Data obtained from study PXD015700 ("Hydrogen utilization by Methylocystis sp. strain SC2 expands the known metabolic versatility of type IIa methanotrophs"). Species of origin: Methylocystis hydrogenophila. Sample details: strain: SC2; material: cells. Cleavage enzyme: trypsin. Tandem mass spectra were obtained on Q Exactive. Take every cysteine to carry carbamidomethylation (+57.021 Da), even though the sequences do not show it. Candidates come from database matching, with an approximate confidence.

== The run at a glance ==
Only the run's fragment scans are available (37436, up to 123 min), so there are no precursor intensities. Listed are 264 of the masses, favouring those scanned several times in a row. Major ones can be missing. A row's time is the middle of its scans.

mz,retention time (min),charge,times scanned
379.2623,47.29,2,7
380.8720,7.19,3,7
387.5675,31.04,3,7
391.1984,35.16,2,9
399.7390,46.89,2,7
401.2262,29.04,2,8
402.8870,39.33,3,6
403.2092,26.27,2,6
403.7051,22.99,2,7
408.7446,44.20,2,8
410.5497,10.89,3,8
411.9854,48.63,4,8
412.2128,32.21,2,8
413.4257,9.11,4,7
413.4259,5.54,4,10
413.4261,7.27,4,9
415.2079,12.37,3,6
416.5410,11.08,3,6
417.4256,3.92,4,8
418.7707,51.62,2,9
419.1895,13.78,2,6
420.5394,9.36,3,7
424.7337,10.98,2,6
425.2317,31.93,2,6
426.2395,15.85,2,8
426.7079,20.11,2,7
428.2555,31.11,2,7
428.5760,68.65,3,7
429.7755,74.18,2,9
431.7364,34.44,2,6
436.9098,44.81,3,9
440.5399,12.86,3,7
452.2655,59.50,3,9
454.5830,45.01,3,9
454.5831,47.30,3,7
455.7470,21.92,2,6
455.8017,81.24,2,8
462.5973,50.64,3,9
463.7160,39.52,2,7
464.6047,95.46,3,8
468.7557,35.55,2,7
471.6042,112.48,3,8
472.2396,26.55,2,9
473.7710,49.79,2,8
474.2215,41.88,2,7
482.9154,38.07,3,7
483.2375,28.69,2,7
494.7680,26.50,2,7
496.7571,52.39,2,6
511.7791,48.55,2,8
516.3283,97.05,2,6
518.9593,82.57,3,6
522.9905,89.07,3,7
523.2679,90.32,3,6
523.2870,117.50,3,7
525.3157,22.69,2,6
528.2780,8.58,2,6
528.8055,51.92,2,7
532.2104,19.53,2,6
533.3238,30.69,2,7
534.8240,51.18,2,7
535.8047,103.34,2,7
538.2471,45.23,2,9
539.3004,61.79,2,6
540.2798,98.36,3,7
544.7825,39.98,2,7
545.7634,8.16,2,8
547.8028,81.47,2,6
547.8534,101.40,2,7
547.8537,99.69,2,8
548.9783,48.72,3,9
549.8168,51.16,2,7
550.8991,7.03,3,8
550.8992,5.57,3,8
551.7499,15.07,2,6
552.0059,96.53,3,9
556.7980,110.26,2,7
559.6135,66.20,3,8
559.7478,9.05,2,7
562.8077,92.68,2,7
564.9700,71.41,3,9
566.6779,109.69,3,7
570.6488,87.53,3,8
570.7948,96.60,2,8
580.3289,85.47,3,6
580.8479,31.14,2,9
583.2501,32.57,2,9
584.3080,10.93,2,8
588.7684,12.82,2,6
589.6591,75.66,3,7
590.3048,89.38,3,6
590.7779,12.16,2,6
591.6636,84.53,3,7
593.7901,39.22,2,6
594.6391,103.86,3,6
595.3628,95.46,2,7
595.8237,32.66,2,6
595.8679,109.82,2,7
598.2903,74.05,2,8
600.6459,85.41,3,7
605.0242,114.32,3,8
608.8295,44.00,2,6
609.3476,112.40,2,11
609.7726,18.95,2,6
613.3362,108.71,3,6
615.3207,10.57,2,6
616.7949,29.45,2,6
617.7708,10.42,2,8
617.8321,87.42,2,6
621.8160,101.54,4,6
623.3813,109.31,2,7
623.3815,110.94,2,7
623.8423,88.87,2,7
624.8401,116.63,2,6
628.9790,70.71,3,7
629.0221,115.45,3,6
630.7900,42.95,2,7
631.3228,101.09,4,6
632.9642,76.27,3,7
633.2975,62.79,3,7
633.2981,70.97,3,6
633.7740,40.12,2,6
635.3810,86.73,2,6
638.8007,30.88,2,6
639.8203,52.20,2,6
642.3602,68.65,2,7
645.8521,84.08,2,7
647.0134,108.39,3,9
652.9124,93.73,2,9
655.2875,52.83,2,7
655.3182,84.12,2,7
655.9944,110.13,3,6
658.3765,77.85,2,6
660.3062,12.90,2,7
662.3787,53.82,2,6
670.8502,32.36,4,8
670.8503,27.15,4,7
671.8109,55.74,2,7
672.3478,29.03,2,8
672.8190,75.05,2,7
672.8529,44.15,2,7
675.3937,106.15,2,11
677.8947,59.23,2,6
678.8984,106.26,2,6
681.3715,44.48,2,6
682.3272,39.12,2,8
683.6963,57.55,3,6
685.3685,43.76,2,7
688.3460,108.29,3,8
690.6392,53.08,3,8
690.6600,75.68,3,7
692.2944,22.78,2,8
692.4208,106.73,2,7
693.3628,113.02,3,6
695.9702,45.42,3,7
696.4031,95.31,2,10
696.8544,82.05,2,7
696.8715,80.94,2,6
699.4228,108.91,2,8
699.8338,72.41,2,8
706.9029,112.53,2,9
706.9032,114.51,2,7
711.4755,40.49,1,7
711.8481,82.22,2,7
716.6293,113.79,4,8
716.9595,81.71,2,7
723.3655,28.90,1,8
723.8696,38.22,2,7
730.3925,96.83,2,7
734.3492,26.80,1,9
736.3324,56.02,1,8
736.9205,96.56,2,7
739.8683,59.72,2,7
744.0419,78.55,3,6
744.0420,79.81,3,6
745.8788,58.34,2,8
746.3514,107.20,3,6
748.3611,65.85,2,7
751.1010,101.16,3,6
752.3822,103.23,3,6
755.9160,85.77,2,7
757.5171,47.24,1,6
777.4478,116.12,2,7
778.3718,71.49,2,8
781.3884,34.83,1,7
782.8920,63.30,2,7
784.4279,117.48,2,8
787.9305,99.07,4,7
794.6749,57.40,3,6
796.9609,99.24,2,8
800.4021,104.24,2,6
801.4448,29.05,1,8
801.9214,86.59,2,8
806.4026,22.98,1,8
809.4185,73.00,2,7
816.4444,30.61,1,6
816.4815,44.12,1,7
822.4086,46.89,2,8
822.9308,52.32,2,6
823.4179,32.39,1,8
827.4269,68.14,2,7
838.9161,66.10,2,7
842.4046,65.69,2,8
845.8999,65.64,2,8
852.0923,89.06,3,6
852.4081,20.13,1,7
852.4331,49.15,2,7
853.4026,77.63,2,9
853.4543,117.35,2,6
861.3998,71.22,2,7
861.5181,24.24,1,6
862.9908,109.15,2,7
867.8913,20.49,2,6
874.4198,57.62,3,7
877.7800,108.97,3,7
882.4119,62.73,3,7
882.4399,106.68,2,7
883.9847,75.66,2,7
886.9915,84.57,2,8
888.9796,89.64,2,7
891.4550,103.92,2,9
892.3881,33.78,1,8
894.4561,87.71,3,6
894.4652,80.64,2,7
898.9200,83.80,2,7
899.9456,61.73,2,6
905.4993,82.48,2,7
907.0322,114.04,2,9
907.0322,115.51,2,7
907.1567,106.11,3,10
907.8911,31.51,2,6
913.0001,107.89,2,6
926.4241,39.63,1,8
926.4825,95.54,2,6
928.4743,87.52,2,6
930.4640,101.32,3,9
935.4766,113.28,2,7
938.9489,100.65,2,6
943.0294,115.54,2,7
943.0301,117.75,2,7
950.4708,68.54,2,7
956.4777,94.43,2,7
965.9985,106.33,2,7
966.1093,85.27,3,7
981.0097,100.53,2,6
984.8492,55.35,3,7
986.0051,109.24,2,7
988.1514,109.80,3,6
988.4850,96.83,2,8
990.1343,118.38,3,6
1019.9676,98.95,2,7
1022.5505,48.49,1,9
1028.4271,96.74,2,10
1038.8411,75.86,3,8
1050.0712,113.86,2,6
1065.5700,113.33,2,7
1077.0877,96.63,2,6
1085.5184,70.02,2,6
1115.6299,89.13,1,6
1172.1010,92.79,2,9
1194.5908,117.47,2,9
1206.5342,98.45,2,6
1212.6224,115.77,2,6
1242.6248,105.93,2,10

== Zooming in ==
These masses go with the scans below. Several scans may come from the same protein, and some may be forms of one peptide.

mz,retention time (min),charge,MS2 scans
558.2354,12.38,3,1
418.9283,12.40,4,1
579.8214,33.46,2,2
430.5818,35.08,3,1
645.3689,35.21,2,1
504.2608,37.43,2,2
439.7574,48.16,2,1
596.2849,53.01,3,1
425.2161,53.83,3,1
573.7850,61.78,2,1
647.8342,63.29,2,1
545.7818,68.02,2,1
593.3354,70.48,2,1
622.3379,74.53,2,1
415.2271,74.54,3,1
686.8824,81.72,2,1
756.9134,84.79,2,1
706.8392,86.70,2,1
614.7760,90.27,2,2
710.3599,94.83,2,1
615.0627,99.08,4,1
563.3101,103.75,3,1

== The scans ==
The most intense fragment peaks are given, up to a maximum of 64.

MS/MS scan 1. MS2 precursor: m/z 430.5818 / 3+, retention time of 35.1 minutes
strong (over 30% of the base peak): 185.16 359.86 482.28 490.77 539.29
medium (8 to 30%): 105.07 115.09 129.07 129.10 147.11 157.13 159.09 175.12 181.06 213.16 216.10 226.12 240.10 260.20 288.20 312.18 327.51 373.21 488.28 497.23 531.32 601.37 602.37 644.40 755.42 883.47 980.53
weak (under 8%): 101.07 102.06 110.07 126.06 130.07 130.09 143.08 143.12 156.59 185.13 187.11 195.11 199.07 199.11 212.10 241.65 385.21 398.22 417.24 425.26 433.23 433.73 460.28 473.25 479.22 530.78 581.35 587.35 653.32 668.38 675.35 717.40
Ions assigned:
m/z 175.12: y_1+ +R
m/z 312.18: y_2+ +H
m/z 156.59: y_2++
m/z 425.26: y_3+ +I
m/z 482.28: y_4+ +G
m/z 241.65: y_4++
m/z 581.35: y_5+ +V
m/z 668.38: y_6+ +S
m/z 755.42: y_7+ +S
m/z 883.47: y_8+ +Q
m/z 980.53: y_9+ +P
m/z 490.77: y_9++
m/z 327.51: y_9+++
m/z 539.29: y_10++ +P
m/z 359.86: y_10+++
m/z 213.16: b_2+ +VI
m/z 433.23: y_8-H2O++
m/z 433.73: y_8-NH3++
m/z 530.78: y_10-NH3++
m/z 185.16: a_2+
m/z 187.11: int SV
m/z 195.11: int PP
m/z 216.10: int QS
m/z 226.12: int PQ
m/z 497.23: int PPQSS
m/z 101.07: Q immonium
m/z 110.07: H immonium
Possible peptides:
  VIPPQSSVGIHR - 0.99
Source protein: Periplasmic protein-like protein (F7D13_14030, A0ABX6ENS5, Methylocystis rosea)

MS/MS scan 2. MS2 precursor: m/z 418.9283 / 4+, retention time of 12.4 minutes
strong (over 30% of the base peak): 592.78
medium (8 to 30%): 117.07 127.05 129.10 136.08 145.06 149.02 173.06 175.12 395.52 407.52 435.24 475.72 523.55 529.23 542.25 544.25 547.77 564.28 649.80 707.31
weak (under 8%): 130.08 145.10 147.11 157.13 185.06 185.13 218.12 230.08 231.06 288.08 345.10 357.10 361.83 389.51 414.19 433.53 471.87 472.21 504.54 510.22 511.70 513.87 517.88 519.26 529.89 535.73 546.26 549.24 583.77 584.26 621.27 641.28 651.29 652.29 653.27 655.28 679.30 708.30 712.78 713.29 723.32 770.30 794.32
Ions assigned:
m/z 175.12: y_1+ +R
m/z 435.24: y_3+ +PY
m/z 218.12: y_3++
m/z 564.28: y_4+ +E
m/z 679.30: y_5+ +D
m/z 475.72: y_7++ +RD
m/z 544.25: y_8++ +H
m/z 592.78: y_9++ +P
m/z 395.52: y_9+++
m/z 649.80: y_10++ +N
m/z 433.53: y_10+++
m/z 707.31: y_11++ +D
m/z 471.87: y_11+++
m/z 510.22: y_12+++ +D
m/z 529.23: y_13+++ +G
m/z 145.06: b_2+ +SG
m/z 546.26: y_4-H2O+
m/z 583.77: y_9-H2O++
m/z 584.26: y_9-NH3++
m/z 641.28: y_10-NH3++
m/z 127.05: b_2-H2O+
m/z 357.10: b_4-H2O+
m/z 117.07: a_2+
m/z 173.06: int GD
m/z 230.08: int DN
m/z 231.06: int DD
m/z 288.08: int GDD
m/z 345.10: int DDN
m/z 136.08: Y immonium
m/z 472.21: y_11+++ isotope
Possible peptides:
  SGDDNPHRDDEPYR - 0.99
Source protein: Phosphoenolpyruvate carboxylase (ppc, A0ABX6EIP3, Methylocystis rosea)

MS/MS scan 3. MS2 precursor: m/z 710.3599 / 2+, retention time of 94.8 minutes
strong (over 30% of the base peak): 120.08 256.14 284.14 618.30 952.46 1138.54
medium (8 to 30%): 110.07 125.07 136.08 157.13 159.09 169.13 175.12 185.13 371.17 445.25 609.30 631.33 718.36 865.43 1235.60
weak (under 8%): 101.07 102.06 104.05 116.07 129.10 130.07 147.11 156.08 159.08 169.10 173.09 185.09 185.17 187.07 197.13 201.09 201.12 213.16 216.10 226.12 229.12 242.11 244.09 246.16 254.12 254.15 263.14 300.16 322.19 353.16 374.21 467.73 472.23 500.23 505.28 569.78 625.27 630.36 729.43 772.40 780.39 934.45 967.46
Ions assigned:
m/z 175.12: y_1+ +R
m/z 246.16: y_2+ +A
m/z 374.21: y_3+ +Q
m/z 445.25: y_4+ +A
m/z 631.33: y_5+ +W
m/z 718.36: y_6+ +S
m/z 865.43: y_7+ +F
m/z 952.46: y_8+ +S
m/z 1138.54: y_9+ +W
m/z 569.78: y_9++
m/z 1235.60: y_10+ +P
m/z 618.30: y_10++
m/z 185.13: b_2+ +AI
m/z 934.45: y_8-H2O+
m/z 467.73: y_8-H2O++
m/z 609.30: y_10-H2O++
m/z 157.13: a_2+
m/z 256.14: int PW-CO
m/z 284.14: int PW
m/z 353.16: int PWS-H2O
m/z 371.17: int PWS
m/z 101.07: Q immonium
m/z 120.08: F immonium
m/z 159.09: W immonium
Possible peptides:
  AIPWSFSWAQAR - 0.99
Source protein: Phosphoenolpyruvate carboxylase (ppc, A0ABX6EIP3, Methylocystis rosea)

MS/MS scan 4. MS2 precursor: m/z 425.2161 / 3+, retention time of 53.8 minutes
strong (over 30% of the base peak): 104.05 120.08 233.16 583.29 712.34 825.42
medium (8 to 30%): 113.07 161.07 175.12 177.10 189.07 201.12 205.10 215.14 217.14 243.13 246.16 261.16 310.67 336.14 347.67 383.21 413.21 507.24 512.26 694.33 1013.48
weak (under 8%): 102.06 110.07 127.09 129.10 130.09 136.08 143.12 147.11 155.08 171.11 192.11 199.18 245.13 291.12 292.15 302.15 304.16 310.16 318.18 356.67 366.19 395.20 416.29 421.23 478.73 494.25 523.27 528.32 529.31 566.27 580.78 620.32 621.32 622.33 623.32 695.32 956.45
Ions assigned:
m/z 175.12: y_1+ +R
m/z 246.16: y_2+ +A
m/z 383.21: y_3+ +H
m/z 192.11: y_3++
m/z 512.26: y_4+ +E
m/z 583.29: y_5+ +A
m/z 292.15: y_5++
m/z 712.34: y_6+ +E
m/z 356.67: y_6++
m/z 825.42: y_7+ +I
m/z 413.21: y_7++
m/z 956.45: y_8+ +M
m/z 478.73: y_8++
m/z 1013.48: y_9+ +G
m/z 507.24: y_9++
m/z 580.78: y_10++ +F
m/z 261.16: b_2+ +IF
m/z 318.18: b_3+ +G
m/z 366.19: y_3-NH3+
m/z 494.25: y_4-H2O+
m/z 566.27: y_5-NH3+
m/z 694.33: y_6-H2O+
m/z 347.67: y_6-H2O++
m/z 233.16: a_2+
m/z 161.07: int GM-CO
m/z 177.10: int FG-CO
m/z 189.07: int GM
m/z 205.10: int FG
m/z 215.14: int IE-CO
m/z 217.14: int MI-CO
m/z 243.13: int IE
m/z 245.13: int MI
m/z 302.15: int GMI
m/z 336.14: int FGM
m/z 102.06: E immonium
m/z 104.05: M immonium
m/z 110.07: H immonium
m/z 120.08: F immonium
Possible peptides:
  IFGMIEAEHAR - 0.99
Source protein: Phosphoenolpyruvate carboxylase (ppc, A0ABX6EIP3, Methylocystis rosea)

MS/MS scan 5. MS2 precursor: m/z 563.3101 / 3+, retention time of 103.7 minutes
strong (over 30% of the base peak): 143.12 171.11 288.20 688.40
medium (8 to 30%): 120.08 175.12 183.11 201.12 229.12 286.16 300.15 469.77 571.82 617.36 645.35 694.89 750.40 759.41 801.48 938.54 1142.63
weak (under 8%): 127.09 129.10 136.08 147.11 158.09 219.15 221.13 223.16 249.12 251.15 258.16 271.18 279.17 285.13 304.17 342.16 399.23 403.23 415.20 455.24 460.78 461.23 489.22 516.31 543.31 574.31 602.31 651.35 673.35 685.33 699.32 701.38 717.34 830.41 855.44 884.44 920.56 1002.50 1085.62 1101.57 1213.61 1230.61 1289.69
Ions assigned:
m/z 175.12: y_1+ +R
m/z 288.20: y_2+ +L
m/z 403.23: y_3+ +D
m/z 516.31: y_4+ +L
m/z 617.36: y_5+ +T
m/z 688.40: y_6+ +A
m/z 801.48: y_7+ +L
m/z 938.54: y_8+ +H
m/z 469.77: y_8++
m/z 543.31: y_9++ +F
m/z 1142.63: y_10+ +G
m/z 571.82: y_10++
m/z 1289.69: y_11+ +F
m/z 645.35: y_11++
m/z 694.89: y_12++ +V
m/z 759.41: y_13++ +E
m/z 171.11: b_2+ +AV
m/z 300.15: b_3+ +E
m/z 399.23: b_4+ +V
m/z 158.09: y_1-NH3+
m/z 271.18: y_2-NH3+
m/z 750.40: y_13-H2O++
m/z 143.12: a_2+
m/z 201.12: int VE-CO
m/z 223.16: int HL-CO
m/z 229.12: int VE
m/z 251.15: int HL
m/z 285.13: int FH
m/z 342.16: int GFH
m/z 455.24: int GFHL
m/z 489.22: int FGFH
m/z 120.08: F immonium
Possible peptides:
  AVEVFGFHLATLDLR - 0.99
Source protein: Phosphoenolpyruvate carboxylase (ppc, A0ABX6EIP3, Methylocystis rosea)

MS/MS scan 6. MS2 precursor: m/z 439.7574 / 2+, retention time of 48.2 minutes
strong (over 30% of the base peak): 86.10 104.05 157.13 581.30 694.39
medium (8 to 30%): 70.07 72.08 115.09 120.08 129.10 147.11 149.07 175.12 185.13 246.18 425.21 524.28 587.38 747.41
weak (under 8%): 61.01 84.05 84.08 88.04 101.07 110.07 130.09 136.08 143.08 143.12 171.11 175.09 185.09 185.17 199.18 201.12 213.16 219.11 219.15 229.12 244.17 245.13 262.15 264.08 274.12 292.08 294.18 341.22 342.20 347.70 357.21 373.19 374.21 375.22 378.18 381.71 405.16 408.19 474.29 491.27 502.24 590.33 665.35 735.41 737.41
Ions assigned:
m/z 175.12: y_1+ +R
m/z 262.15: y_2+ +S
m/z 425.21: y_3+ +Y
m/z 524.28: y_4+ +V
m/z 581.30: y_5+ +G
m/z 694.39: y_6+ +I
m/z 347.70: y_6++
m/z 185.13: b_2+ +AL
m/z 245.13: y_2-NH3+
m/z 408.19: y_3-NH3+
m/z 157.13: a_2+
m/z 143.12: int IG-CO
m/z 171.11: int IG
m/z 72.08: V immonium
m/z 86.10: L/I immonium
m/z 136.08: Y immonium
Possible peptides:
  ALIGVYSR - 0.99
Source protein: Phosphoenolpyruvate carboxylase (ppc, A0ABX6EIP3, Methylocystis rosea)
Apparently also in the isolation window: MCLVEVK/2 at m/z 439.73, with y_1+ 147.11, y_2+ 246.18, b_2+ 292.08, y_3+ 375.22, b_3+ 405.16, y_4+ 474.29, y_5+ 587.38, y_6+ 747.41

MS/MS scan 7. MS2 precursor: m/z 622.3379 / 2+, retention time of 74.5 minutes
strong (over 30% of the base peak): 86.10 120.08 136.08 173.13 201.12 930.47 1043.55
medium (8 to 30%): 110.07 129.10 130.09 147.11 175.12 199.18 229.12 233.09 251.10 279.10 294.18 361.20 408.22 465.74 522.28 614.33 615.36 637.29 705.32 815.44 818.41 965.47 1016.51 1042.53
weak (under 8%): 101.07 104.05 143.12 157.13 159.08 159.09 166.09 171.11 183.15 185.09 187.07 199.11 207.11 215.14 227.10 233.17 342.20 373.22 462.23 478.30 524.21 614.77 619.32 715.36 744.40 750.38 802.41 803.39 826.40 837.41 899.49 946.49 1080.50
Ions assigned:
m/z 147.11: y_1+ +K
m/z 294.18: y_2+ +F
m/z 478.30: y_4+ +AI
m/z 615.36: y_5+ +H
m/z 744.40: y_6+ +E
m/z 815.44: y_7+ +A
m/z 408.22: y_7++
m/z 930.47: y_8+ +D
m/z 465.74: y_8++
m/z 1043.55: y_9+ +L
m/z 522.28: y_9++
m/z 201.12: b_2+ +SL
m/z 837.41: b_8+
m/z 129.10: y_1-H2O+
m/z 130.09: y_1-NH3+
m/z 173.13: a_2+
m/z 159.08: int DA-CO
m/z 187.07: int DA
m/z 229.12: int LD
m/z 342.20: int LLD
m/z 86.10: L/I immonium
m/z 110.07: H immonium
m/z 120.08: F immonium
Possible peptides:
  SLLDAEHAIFK - 0.99
Source protein: Phosphoenolpyruvate carboxylase (ppc, A0ABX6EIP3, Methylocystis rosea)
Apparently also in the isolation window: YDFINEWEK/2 at m/z 622.28, with b_2+ 279.10, y_3+ 462.23, y_5+ 705.32, y_6+ 818.41, y_7+ 965.47, y_8+ 1080.50

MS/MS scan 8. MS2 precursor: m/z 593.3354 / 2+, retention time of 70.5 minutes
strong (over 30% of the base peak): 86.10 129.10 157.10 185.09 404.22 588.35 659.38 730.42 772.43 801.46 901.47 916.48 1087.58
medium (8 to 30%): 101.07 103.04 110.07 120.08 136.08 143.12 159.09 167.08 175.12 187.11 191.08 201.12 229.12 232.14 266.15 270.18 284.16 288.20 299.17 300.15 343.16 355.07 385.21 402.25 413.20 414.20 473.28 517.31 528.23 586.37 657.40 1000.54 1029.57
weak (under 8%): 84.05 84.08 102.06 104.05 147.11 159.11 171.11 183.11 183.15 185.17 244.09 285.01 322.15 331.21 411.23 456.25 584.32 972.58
Ions assigned:
m/z 175.12: y_1+ +R
m/z 404.22: y_4+ +GAT
m/z 517.31: y_5+ +L
m/z 588.35: y_6+ +A
m/z 659.38: y_7+ +A
m/z 730.42: y_8+ +A
m/z 801.46: y_9+ +A
m/z 916.48: y_10+ +D
m/z 1029.57: y_11+ +L
m/z 157.10: b_2+ +GV
m/z 270.18: b_3+ +L
m/z 385.21: b_4+ +D
m/z 456.25: b_5+ +A
m/z 129.10: a_2+
m/z 143.12: int LG-CO
m/z 171.11: int LG
m/z 201.12: int LD-CO
m/z 229.12: int LD
m/z 300.15: int LDA
m/z 86.10: L/I immonium
Possible peptides:
  GVLDAAAALGATR - 0.90
Source protein: DUF58 domain-containing protein (F7D13_08090, A0ABX6EGV4, Methylocystis rosea)

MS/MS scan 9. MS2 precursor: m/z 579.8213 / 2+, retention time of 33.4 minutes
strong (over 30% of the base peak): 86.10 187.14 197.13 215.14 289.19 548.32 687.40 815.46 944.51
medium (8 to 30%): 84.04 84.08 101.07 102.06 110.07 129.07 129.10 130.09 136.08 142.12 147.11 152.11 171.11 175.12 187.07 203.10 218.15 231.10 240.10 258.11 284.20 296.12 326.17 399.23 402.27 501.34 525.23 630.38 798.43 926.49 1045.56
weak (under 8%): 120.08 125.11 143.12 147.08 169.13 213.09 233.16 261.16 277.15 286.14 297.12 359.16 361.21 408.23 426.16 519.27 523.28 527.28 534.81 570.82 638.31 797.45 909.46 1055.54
Ions assigned:
m/z 147.11: y_1+ +K
m/z 218.15: y_2+ +A
m/z 289.19: y_3+ +A
m/z 402.27: y_4+ +I
m/z 501.34: y_5+ +V
m/z 630.38: y_6+ +E
m/z 687.40: y_7+ +G
m/z 815.46: y_8+ +Q
m/z 408.23: y_8++
m/z 944.51: y_9+ +E
m/z 1045.56: y_10+ +T
m/z 523.28: y_10++
m/z 215.14: b_2+ +LT
m/z 129.10: y_1-H2O+
m/z 130.09: y_1-NH3+
m/z 797.45: y_8-H2O+
m/z 798.43: y_8-NH3+
m/z 399.23: y_8-H2O++
m/z 926.49: y_9-H2O+
m/z 197.13: b_2-H2O+
m/z 326.17: b_3-H2O+
m/z 187.14: a_2+
m/z 570.82: precursor-H2O++
m/z 187.07: int GE
m/z 203.10: int TE-CO
m/z 213.09: int TE-H2O
m/z 231.10: int TE
m/z 240.10: int EQ-H2O
m/z 258.11: int EQ
m/z 284.20: int VIA
m/z 286.14: int GEV
m/z 359.16: int TEQ
m/z 84.04: E-H2O immonium
m/z 84.08: K-NH3 immonium
m/z 86.10: L/I immonium
m/z 101.07: Q immonium
m/z 102.06: E immonium
Possible peptides:
  LTEQGEVIAAK - 0.99
Source protein: Phosphoenolpyruvate carboxylase (ppc, A0ABX6EIP3, Methylocystis rosea)

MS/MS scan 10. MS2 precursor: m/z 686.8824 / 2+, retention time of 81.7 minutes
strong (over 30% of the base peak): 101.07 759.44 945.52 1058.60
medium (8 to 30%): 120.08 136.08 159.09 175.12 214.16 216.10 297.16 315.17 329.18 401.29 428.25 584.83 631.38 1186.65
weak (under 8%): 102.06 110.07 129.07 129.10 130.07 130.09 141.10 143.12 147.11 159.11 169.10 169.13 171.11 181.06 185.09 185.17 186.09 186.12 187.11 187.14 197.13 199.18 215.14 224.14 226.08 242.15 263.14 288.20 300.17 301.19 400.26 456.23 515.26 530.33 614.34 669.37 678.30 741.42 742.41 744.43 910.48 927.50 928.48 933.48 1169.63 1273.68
Ions assigned:
m/z 175.12: y_1+ +R
m/z 288.20: y_2+ +L
m/z 401.29: y_3+ +L
m/z 530.33: y_4+ +E
m/z 631.38: y_5+ +T
m/z 759.44: y_6+ +Q
m/z 945.52: y_7+ +W
m/z 1058.60: y_8+ +L
m/z 1186.65: y_9+ +Q
m/z 1273.68: y_10+ +S
m/z 187.11: b_2+ +VS
m/z 315.17: b_3+ +Q
m/z 428.25: b_4+ +L
m/z 614.34: b_5+ +W
m/z 741.42: y_6-H2O+
m/z 742.41: y_6-NH3+
m/z 927.50: y_7-H2O+
m/z 928.48: y_7-NH3+
m/z 1169.63: y_9-NH3+
m/z 584.83: y_9-H2O++
m/z 169.10: b_2-H2O+
m/z 297.16: b_3-H2O+
m/z 159.11: a_2+
m/z 400.26: a_4+
m/z 214.16: int QL-CO
m/z 216.10: int SQ
m/z 242.15: int QL
m/z 300.17: int LW
m/z 329.18: int SQL
m/z 515.26: int SQLW
m/z 101.07: Q immonium
m/z 102.06: E immonium
m/z 159.09: W immonium
Possible peptides:
  VSQLWQTELLR - 0.99
Source protein: Phosphoenolpyruvate carboxylase (ppc, A0ABX6EIP3, Methylocystis rosea)

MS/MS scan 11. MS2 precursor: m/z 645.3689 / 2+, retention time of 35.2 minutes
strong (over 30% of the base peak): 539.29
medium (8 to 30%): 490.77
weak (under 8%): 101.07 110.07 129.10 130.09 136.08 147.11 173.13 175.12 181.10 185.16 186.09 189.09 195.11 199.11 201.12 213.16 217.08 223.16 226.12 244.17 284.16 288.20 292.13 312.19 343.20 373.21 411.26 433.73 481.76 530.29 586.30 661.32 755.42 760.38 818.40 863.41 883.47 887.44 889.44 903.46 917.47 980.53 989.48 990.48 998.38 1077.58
The same neutral mass as scan 1, in a different charge state and at about the same time. Recurring here: scan 1's b_2+, y_1+, y_7+, y_8+, y_9+, y_9++ and y_10++.
Ions assigned:
m/z 175.12: y_1+ +R
m/z 755.42: y_7+
m/z 883.47: y_8+ +Q
m/z 980.53: y_9+ +P
m/z 490.77: y_9++
m/z 1077.58: y_10+ +P
m/z 539.29: y_10++
m/z 213.16: b_2+ +VI
m/z 433.73: y_8-NH3++
m/z 481.76: y_9-H2O++
m/z 530.29: y_10-H2O++
m/z 185.16: a_2+
m/z 195.11: int PP
m/z 226.12: int PQ
m/z 101.07: Q immonium
m/z 110.07: H immonium
Possible peptides:
  VIPPQSSVGIHR - 0.90
Source protein: Periplasmic protein-like protein (F7D13_14030, A0ABX6ENS5, Methylocystis rosea)

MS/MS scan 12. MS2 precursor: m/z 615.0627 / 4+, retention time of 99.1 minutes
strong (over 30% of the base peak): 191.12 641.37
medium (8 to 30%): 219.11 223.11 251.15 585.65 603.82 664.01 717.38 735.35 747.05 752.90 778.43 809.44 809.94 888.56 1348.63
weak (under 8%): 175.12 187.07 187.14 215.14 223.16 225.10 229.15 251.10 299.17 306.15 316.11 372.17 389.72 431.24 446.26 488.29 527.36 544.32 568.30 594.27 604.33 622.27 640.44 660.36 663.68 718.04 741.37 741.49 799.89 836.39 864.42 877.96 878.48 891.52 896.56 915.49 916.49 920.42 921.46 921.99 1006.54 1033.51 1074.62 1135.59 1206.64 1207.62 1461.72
Ions assigned:
m/z 175.12: y_1+ +R
m/z 431.24: y_3+ +QQ
m/z 544.32: y_4+ +L
m/z 641.37: y_5+ +P
m/z 778.43: y_6+ +H
m/z 389.72: y_6++
m/z 891.52: y_7+ +L
m/z 446.26: y_7++
m/z 1006.54: y_8+ +D
m/z 1135.59: y_9+ +E
m/z 568.30: y_9++
m/z 1206.64: y_10+ +A
m/z 603.82: y_10++
m/z 660.36: y_11++ +I
m/z 717.38: y_12++ +N
m/z 752.90: y_13++ +A
m/z 809.44: y_14++ +L
m/z 877.96: y_15++ +H
m/z 585.65: y_15+++
m/z 663.68: y_17+++ +FS
m/z 718.04: y_18+++ +Y
m/z 747.05: y_19+++ +S
m/z 219.11: b_2+ +AF
m/z 306.15: b_3+ +S
m/z 191.12: a_2+
m/z 223.11: int SY-CO
m/z 223.16: int HL-CO
m/z 225.10: int SH
m/z 251.10: int SY
m/z 251.15: int HL
m/z 299.17: int LAN
m/z 316.11: int AED
m/z 372.17: int FSH
m/z 664.01: y_17+++ isotope
m/z 809.94: y_14++ isotope
Possible peptides:
  AFSYFSHLANIAEDLHPLQQR - 0.99
Source protein: Phosphoenolpyruvate carboxylase (ppc, A0ABX6EIP3, Methylocystis rosea)

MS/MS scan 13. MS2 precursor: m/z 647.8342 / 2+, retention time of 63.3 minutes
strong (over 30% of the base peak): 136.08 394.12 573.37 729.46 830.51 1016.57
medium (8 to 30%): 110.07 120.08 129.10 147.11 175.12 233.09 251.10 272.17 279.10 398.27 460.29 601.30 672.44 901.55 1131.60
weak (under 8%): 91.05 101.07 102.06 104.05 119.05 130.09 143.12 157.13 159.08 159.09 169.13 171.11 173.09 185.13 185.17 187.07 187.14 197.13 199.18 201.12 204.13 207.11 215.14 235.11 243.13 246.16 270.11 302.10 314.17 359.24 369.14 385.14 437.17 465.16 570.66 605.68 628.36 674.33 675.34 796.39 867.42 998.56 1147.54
Ions assigned:
m/z 175.12: y_1+ +R
m/z 246.16: y_2+ +A
m/z 359.24: y_3+ +I
m/z 460.29: y_4+ +T
m/z 573.37: y_5+ +L
m/z 672.44: y_6+ +V
m/z 729.46: y_7+ +G
m/z 830.51: y_8+ +T
m/z 901.55: y_9+ +A
m/z 1016.57: y_10+ +D
m/z 1131.60: y_11+ +D
m/z 279.10: b_2+ +YD
m/z 394.12: b_3+ +D
m/z 465.16: b_4+ +A
m/z 998.56: y_10-H2O+
m/z 251.10: a_2+
m/z 437.17: a_4+
m/z 157.13: int IA-CO
m/z 159.08: int TG
m/z 173.09: int AT
m/z 185.13: int IA
m/z 187.07: int DA
m/z 187.14: int LT-CO
m/z 197.13: int LT-H2O
m/z 215.14: int LT
m/z 302.10: int DDA
m/z 136.08: Y immonium
Possible peptides:
  YDDATGVLTIAR - 0.99
Source protein: MOSC domain-containing protein (F7D13_13800, A0ABX6EKT4, Methylocystis rosea)

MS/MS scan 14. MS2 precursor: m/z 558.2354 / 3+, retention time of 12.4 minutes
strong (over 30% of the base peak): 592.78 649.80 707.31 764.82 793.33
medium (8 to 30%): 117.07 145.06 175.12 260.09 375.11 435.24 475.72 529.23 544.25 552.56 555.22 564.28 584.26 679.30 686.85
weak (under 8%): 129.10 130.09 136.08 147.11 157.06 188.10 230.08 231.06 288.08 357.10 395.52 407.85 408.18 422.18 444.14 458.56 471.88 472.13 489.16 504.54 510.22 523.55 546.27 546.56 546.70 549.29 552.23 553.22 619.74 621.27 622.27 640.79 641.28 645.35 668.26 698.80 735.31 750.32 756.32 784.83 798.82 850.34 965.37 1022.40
Same neutral mass as scan 2, in a different charge state and at about the same time. The peaks in common include that scan's y_7++, y_8++, y_9++, y_10++, y_11++, y_11+++, y_12+++ and y_13+++.
Ions assigned:
m/z 175.12: y_1+ +R
m/z 435.24: y_3+ +PY
m/z 564.28: y_4+ +E
m/z 679.30: y_5+ +D
m/z 475.72: y_7++ +RD
m/z 544.25: y_8++ +H
m/z 592.78: y_9++ +P
m/z 649.80: y_10++ +N
m/z 707.31: y_11++ +D
m/z 471.88: y_11+++
m/z 764.82: y_12++ +D
m/z 510.22: y_12+++
m/z 793.33: y_13++ +G
m/z 529.23: y_13+++
m/z 145.06: b_2+ +SG
m/z 260.09: b_3+ +D
m/z 375.11: b_4+ +D
m/z 489.16: b_5+ +N
m/z 555.22: b_10++
m/z 619.74: b_11++ +E
m/z 668.26: b_12++ +P
m/z 546.27: y_4-H2O+
m/z 584.26: y_9-NH3++
m/z 640.79: y_10-H2O++
m/z 641.28: y_10-NH3++
m/z 698.80: y_11-NH3++
m/z 756.32: y_12-NH3++
m/z 784.83: y_13-NH3++
m/z 357.10: b_4-H2O+
m/z 472.13: b_5-NH3+
m/z 546.70: b_10-NH3++
m/z 117.07: a_2+
m/z 552.23: precursor-H2O+++
m/z 552.56: precursor-NH3+++
m/z 230.08: int DN
m/z 231.06: int DD
m/z 288.08: int GDD
m/z 621.27: int PHRDD
m/z 750.32: int PHRDDE
m/z 136.08: Y immonium
Possible peptides:
  SGDDNPHRDDEPYR - 0.99
Source protein: Phosphoenolpyruvate carboxylase (ppc, A0ABX6EIP3, Methylocystis rosea)

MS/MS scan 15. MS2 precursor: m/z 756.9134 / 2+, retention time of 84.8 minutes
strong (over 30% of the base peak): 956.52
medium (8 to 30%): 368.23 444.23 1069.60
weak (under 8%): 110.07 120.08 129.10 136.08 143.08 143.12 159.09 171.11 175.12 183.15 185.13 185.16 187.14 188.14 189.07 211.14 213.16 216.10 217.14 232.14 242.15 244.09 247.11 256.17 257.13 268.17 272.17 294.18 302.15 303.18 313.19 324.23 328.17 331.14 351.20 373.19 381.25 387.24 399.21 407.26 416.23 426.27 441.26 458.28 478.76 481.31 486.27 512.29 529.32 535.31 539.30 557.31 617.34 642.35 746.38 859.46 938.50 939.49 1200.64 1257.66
Ions assigned:
m/z 175.12: y_1+ +R
m/z 232.14: y_2+ +G
m/z 303.18: y_3+ +A
m/z 617.34: y_6+ +NSI
m/z 746.38: y_7+ +E
m/z 859.46: y_8+ +I
m/z 956.52: y_9+ +P
m/z 478.76: y_9++
m/z 1069.60: y_10+ +I
m/z 535.31: y_10++
m/z 1200.64: y_11+ +M
m/z 1257.66: y_12+ +G
m/z 143.08: b_2+ +AA
m/z 256.17: b_3+ +L
m/z 313.19: b_4+ +G
m/z 444.23: b_5+ +M
m/z 557.31: b_6+ +I
m/z 938.50: y_9-H2O+
m/z 939.49: y_9-NH3+
m/z 539.30: b_6-H2O+
m/z 416.23: a_5+
m/z 529.32: a_6+
m/z 143.12: int LG-CO
m/z 171.11: int LG
m/z 183.15: int IP-CO
m/z 185.13: int AL
m/z 189.07: int GM
m/z 211.14: int IP
m/z 216.10: int EN-CO
m/z 242.15: int ALG
m/z 244.09: int EN
m/z 302.15: int LGM
m/z 324.23: int IPI
m/z 373.19: int ALGM
m/z 399.21: int GMIP
Possible peptides:
  AALGMIPIENSIAGR - 0.99
Source protein: prephenate dehydratase (pheA, A0A9W6GVA5, Methylocystis echinoides)

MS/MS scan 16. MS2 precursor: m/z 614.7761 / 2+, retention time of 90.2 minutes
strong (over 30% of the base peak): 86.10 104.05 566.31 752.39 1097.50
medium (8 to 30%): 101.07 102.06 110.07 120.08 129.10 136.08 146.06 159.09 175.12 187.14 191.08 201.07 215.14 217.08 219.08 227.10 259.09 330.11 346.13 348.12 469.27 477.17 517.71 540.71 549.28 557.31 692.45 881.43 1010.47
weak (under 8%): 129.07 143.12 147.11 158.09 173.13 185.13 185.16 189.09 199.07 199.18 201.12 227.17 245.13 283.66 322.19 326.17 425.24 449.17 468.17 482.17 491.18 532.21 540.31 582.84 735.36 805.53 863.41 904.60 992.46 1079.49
Ions assigned:
m/z 175.12: y_1+ +R
m/z 322.19: y_2+ +F
m/z 566.31: y_4+ +PF
m/z 283.66: y_4++
m/z 752.39: y_5+ +W
m/z 881.43: y_6+ +E
m/z 1010.47: y_7+ +E
m/z 1097.50: y_8+ +S
m/z 219.08: b_2+ +MS
m/z 348.12: b_3+ +E
m/z 477.17: b_4+ +E
m/z 158.09: y_1-NH3+
m/z 549.28: y_4-NH3+
m/z 735.36: y_5-NH3+
m/z 863.41: y_6-H2O+
m/z 992.46: y_7-H2O+
m/z 1079.49: y_8-H2O+
m/z 201.07: b_2-H2O+
m/z 330.11: b_3-H2O+
m/z 191.08: a_2+
m/z 449.17: a_4+
m/z 189.09: int SE-CO
m/z 199.07: int SE-H2O
m/z 217.08: int SE
m/z 245.13: int PF
m/z 259.09: int EE
m/z 346.13: int SEE
m/z 532.21: int SEEW
m/z 102.06: E immonium
m/z 104.05: M immonium
m/z 120.08: F immonium
m/z 159.09: W immonium
Possible peptides:
  MSEEWPFFR - 0.99
Source protein: Phosphoenolpyruvate carboxylase (ppc, A0ABX6EIP3, Methylocystis rosea)

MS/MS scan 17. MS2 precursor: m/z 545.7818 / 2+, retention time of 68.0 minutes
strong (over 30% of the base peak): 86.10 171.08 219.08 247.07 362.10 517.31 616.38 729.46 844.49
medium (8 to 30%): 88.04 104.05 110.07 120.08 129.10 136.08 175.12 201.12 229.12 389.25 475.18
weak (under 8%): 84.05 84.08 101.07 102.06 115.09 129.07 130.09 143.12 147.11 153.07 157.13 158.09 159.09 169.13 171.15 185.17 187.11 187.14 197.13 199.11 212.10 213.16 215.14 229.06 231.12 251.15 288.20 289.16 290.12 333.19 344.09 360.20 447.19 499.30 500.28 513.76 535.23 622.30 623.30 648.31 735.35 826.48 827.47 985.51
Ions assigned:
m/z 175.12: y_1+ +R
m/z 288.20: y_2+ +L
m/z 389.25: y_3+ +T
m/z 517.31: y_4+ +Q
m/z 616.38: y_5+ +V
m/z 729.46: y_6+ +I
m/z 844.49: y_7+ +D
m/z 247.07: b_2+ +DM
m/z 362.10: b_3+ +D
m/z 475.18: b_4+ +I
m/z 158.09: y_1-NH3+
m/z 499.30: y_4-H2O+
m/z 500.28: y_4-NH3+
m/z 826.48: y_7-H2O+
m/z 827.47: y_7-NH3+
m/z 229.06: b_2-H2O+
m/z 344.09: b_3-H2O+
m/z 88.04: a_1+
m/z 219.08: a_2+
m/z 447.19: a_4+
m/z 185.17: int IV-CO
m/z 187.14: int TL-CO
m/z 197.13: int TL-H2O
m/z 201.12: int DI-CO
m/z 213.16: int IV
m/z 215.14: int TL
m/z 229.12: int DI
m/z 84.05: Q-NH3 immonium
m/z 86.10: L/I immonium
m/z 101.07: Q immonium
m/z 104.05: M immonium
Possible peptides:
  DMDIVQTLR - 0.45
  DMDLVQTLR - 0.45
The I/L forms fit the peaks equally well.
Source protein: MOSC domain-containing protein (F7D13_13800, A0ABX6EKT4, Methylocystis rosea)

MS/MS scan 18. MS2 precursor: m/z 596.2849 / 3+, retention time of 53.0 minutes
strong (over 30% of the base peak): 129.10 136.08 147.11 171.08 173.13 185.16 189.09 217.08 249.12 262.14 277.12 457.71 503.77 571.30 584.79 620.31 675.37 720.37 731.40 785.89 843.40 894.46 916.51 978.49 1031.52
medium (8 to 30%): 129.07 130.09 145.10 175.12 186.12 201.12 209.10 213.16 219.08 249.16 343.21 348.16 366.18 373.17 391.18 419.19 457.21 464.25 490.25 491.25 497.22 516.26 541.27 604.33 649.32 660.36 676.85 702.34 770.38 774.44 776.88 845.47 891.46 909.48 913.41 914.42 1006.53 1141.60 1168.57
Ions assigned:
m/z 147.11: y_1+ +K
m/z 262.14: y_2+ +D
m/z 391.18: y_3+ +E
m/z 490.25: y_4+ +V
m/z 660.36: y_6+ +GL
m/z 731.40: y_7+ +A
m/z 894.46: y_8+ +Y
m/z 1031.52: y_9+ +H
m/z 516.26: y_9++
m/z 1168.57: y_10+ +H
m/z 584.79: y_10++
m/z 620.31: y_11++ +A
m/z 676.85: y_12++ +I
m/z 720.37: y_13++ +S
m/z 785.89: y_14++ +M
m/z 843.40: y_15++ +D
m/z 217.08: b_2+ +TD
m/z 129.10: y_1-H2O+
m/z 130.09: y_1-NH3+
m/z 373.17: y_3-H2O+
m/z 776.88: y_14-H2O++
m/z 189.09: a_2+
m/z 129.07: int AG
m/z 173.13: int SI-CO
m/z 185.16: int LV-CO
m/z 201.12: int SI
m/z 209.10: int AH
m/z 213.16: int LV
m/z 219.08: int MS
m/z 136.08: Y immonium
Possible peptides:
  TDMSIAHHYAGLVEDK - 0.99
Source protein: Phosphoenolpyruvate carboxylase (ppc, A0ABX6EIP3, Methylocystis rosea)

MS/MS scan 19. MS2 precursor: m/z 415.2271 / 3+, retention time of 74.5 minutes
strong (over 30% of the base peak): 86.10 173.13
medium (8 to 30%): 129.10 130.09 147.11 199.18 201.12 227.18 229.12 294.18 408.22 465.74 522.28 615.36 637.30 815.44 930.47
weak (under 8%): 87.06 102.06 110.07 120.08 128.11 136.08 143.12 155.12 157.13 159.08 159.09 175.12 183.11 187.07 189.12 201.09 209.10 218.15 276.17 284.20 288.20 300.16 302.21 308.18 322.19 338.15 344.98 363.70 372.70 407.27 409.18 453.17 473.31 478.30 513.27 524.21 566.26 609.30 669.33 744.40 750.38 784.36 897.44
Same neutral mass as scan 7, at another charge and at about the same time. Recurring here: that scan's y_4+, y_5+, y_6+, y_7+, y_7++, y_8+, y_8++ and y_9++.
Ions assigned:
m/z 147.11: y_1+ +K
m/z 294.18: y_2+ +F
m/z 407.27: y_3+ +I
m/z 478.30: y_4+ +A
m/z 615.36: y_5+ +H
m/z 308.18: y_5++
m/z 744.40: y_6+ +E
m/z 372.70: y_6++
m/z 815.44: y_7+ +A
m/z 408.22: y_7++
m/z 930.47: y_8+ +D
m/z 465.74: y_8++
m/z 522.28: y_9++ +L
m/z 201.12: b_2+ +SL
m/z 129.10: y_1-H2O+
m/z 130.09: y_1-NH3+
m/z 276.17: y_2-H2O+
m/z 363.70: y_6-H2O++
m/z 513.27: y_9-H2O++
m/z 183.11: b_2-H2O+
m/z 173.13: a_2+
m/z 159.08: int DA-CO
m/z 187.07: int DA
m/z 199.18: int LL-CO
m/z 201.09: int AE
m/z 209.10: int HA
m/z 227.18: int LL
m/z 229.12: int LD
m/z 300.16: int LDA
m/z 322.19: int HAI
m/z 338.15: int AEH
m/z 409.18: int AEHA
m/z 453.17: int DAEH
m/z 86.10: L/I immonium
m/z 102.06: E immonium
m/z 110.07: H immonium
m/z 120.08: F immonium
Possible peptides:
  SLLDAEHAIFK - 0.99
Source protein: Phosphoenolpyruvate carboxylase (ppc, A0ABX6EIP3, Methylocystis rosea)

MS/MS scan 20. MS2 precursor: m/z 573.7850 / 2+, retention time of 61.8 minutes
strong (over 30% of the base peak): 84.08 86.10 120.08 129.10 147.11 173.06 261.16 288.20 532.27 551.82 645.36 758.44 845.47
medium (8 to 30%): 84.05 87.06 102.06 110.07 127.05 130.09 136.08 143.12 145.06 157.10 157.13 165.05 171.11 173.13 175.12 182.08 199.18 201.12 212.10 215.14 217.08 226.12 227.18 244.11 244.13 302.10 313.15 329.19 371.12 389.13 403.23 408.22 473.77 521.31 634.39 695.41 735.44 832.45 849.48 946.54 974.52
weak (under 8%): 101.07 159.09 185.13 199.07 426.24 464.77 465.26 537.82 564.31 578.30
Ions assigned: nothing assigned
Possible peptides: unassigned

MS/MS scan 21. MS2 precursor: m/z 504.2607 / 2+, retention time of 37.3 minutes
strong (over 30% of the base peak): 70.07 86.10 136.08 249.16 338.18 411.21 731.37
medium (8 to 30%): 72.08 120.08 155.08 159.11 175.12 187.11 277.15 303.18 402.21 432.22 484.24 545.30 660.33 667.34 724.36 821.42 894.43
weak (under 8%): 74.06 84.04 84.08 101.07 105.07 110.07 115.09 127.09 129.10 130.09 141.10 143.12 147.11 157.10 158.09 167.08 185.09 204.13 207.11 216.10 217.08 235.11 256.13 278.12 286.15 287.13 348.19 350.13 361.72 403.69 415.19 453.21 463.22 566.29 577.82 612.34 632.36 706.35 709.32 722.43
Ions assigned:
m/z 175.12: y_1+ +R
m/z 303.18: y_2+ +Q
m/z 432.22: y_3+ +E
m/z 545.30: y_4+ +I
m/z 660.33: y_5+ +D
m/z 731.37: y_6+ +A
m/z 894.43: y_7+ +Y
m/z 277.15: b_2+ +LY
m/z 348.19: b_3+ +A
m/z 463.22: b_4+ +D
m/z 158.09: y_1-NH3+
m/z 286.15: y_2-NH3+
m/z 415.19: y_3-NH3+
m/z 249.16: a_2+
m/z 207.11: int YA-CO
m/z 235.11: int YA
m/z 350.13: int YAD
m/z 84.04: E-H2O immonium
m/z 86.10: L/I immonium
m/z 101.07: Q immonium
m/z 136.08: Y immonium
Possible peptides:
  LYADIEQR - 0.99
Source protein: Phosphoenolpyruvate carboxylase (ppc, A0ABX6EIP3, Methylocystis rosea)
Apparently also in the isolation window: VSPGTLDYR/2 at m/z 504.26, with b_2+ 187.11, y_2+ 338.18, y_3+ 453.21, y_4+ 566.29, y_5+ 667.34, y_6+ 724.36, y_7+ 821.42

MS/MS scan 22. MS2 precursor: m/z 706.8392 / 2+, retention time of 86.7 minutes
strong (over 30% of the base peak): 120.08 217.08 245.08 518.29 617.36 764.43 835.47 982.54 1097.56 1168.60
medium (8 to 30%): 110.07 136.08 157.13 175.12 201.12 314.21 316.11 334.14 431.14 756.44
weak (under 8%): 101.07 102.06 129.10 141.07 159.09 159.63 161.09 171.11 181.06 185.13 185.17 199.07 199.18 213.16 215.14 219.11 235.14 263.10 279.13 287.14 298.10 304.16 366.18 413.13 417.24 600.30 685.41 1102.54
Ions assigned:
m/z 175.12: y_1+ +R
m/z 304.16: y_2+ +E
m/z 417.24: y_3+ +L
m/z 518.29: y_4+ +T
m/z 617.36: y_5+ +V
m/z 764.43: y_6+ +F
m/z 835.47: y_7+ +A
m/z 982.54: y_8+ +F
m/z 1097.56: y_9+ +D
m/z 1168.60: y_10+ +A
m/z 245.08: b_2+ +DE
m/z 316.11: b_3+ +A
m/z 431.14: b_4+ +D
m/z 287.14: y_2-NH3+
m/z 298.10: b_3-H2O+
m/z 413.13: b_4-H2O+
m/z 217.08: a_2+
m/z 201.12: int VT
m/z 215.14: int TL
m/z 219.11: int FA
m/z 263.10: int DF
m/z 314.21: int VTL
m/z 334.14: int ADF
m/z 366.18: int FAF
m/z 102.06: E immonium
m/z 120.08: F immonium
Possible peptides:
  DEADFAFVTLER - 0.99
Source protein: Dihydrofolate reductase (F7D13_02245, A0ABX6EG63, Methylocystis rosea)

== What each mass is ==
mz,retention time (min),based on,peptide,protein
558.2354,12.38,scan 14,SGDDNPHRDDEPYR,ppc
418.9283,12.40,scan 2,SGDDNPHRDDEPYR,ppc
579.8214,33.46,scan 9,LTEQGEVIAAK,ppc
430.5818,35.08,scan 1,VIPPQSSVGIHR,Periplasmic protein-like protein (A0ABX6ENS5)
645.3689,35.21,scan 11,VIPPQSSVGIHR,Periplasmic protein-like protein (A0ABX6ENS5)
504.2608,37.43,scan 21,LYADIEQR,ppc
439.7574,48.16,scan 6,ALIGVYSR,ppc
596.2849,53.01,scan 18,TDMSIAHHYAGLVEDK,ppc
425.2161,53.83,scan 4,IFGMIEAEHAR,ppc
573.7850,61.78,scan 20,not assigned,-
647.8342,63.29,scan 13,YDDATGVLTIAR,MOSC domain-containing protein (A0ABX6EKT4)
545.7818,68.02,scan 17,DMDIVQTLR (I or L uncertain),MOSC domain-containing protein (A0ABX6EKT4)
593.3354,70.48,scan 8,GVLDAAAALGATR,DUF58 domain-containing protein (A0ABX6EGV4)
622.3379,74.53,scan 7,SLLDAEHAIFK,ppc
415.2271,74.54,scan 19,SLLDAEHAIFK,ppc
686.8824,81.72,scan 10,VSQLWQTELLR,ppc
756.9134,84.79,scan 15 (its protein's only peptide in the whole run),AALGMIPIENSIAGR,pheA (rests on one peptide)
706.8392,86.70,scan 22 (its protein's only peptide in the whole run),DEADFAFVTLER,Dihydrofolate reductase (A0ABX6EG63) (rests on one peptide)
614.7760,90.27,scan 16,MSEEWPFFR,ppc
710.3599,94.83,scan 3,AIPWSFSWAQAR,ppc
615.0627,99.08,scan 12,AFSYFSHLANIAEDLHPLQQR,ppc
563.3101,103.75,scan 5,AVEVFGFHLATLDLR,ppc

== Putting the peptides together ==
- Scans 2, 3, 4, 5, 6, 7, 9, 10, 12, 14, 16, 18, 19 and 21: 12 peptides of Phosphoenolpyruvate carboxylase (ppc, A0ABX6EIP3, Methylocystis rosea). These scans cover residues 98-118, 174-184, 209-219, 247-254, 331-344, 346-353, 413-427, 663-673, 768-779, 810-818, 831-846 and 852-862 of its 936 residues.
- Scans 13 and 17: 2 peptides of MOSC domain-containing protein (F7D13_13800, A0ABX6EKT4, Methylocystis rosea). These scans cover residues 74-85 and 214-222 of its 265 residues.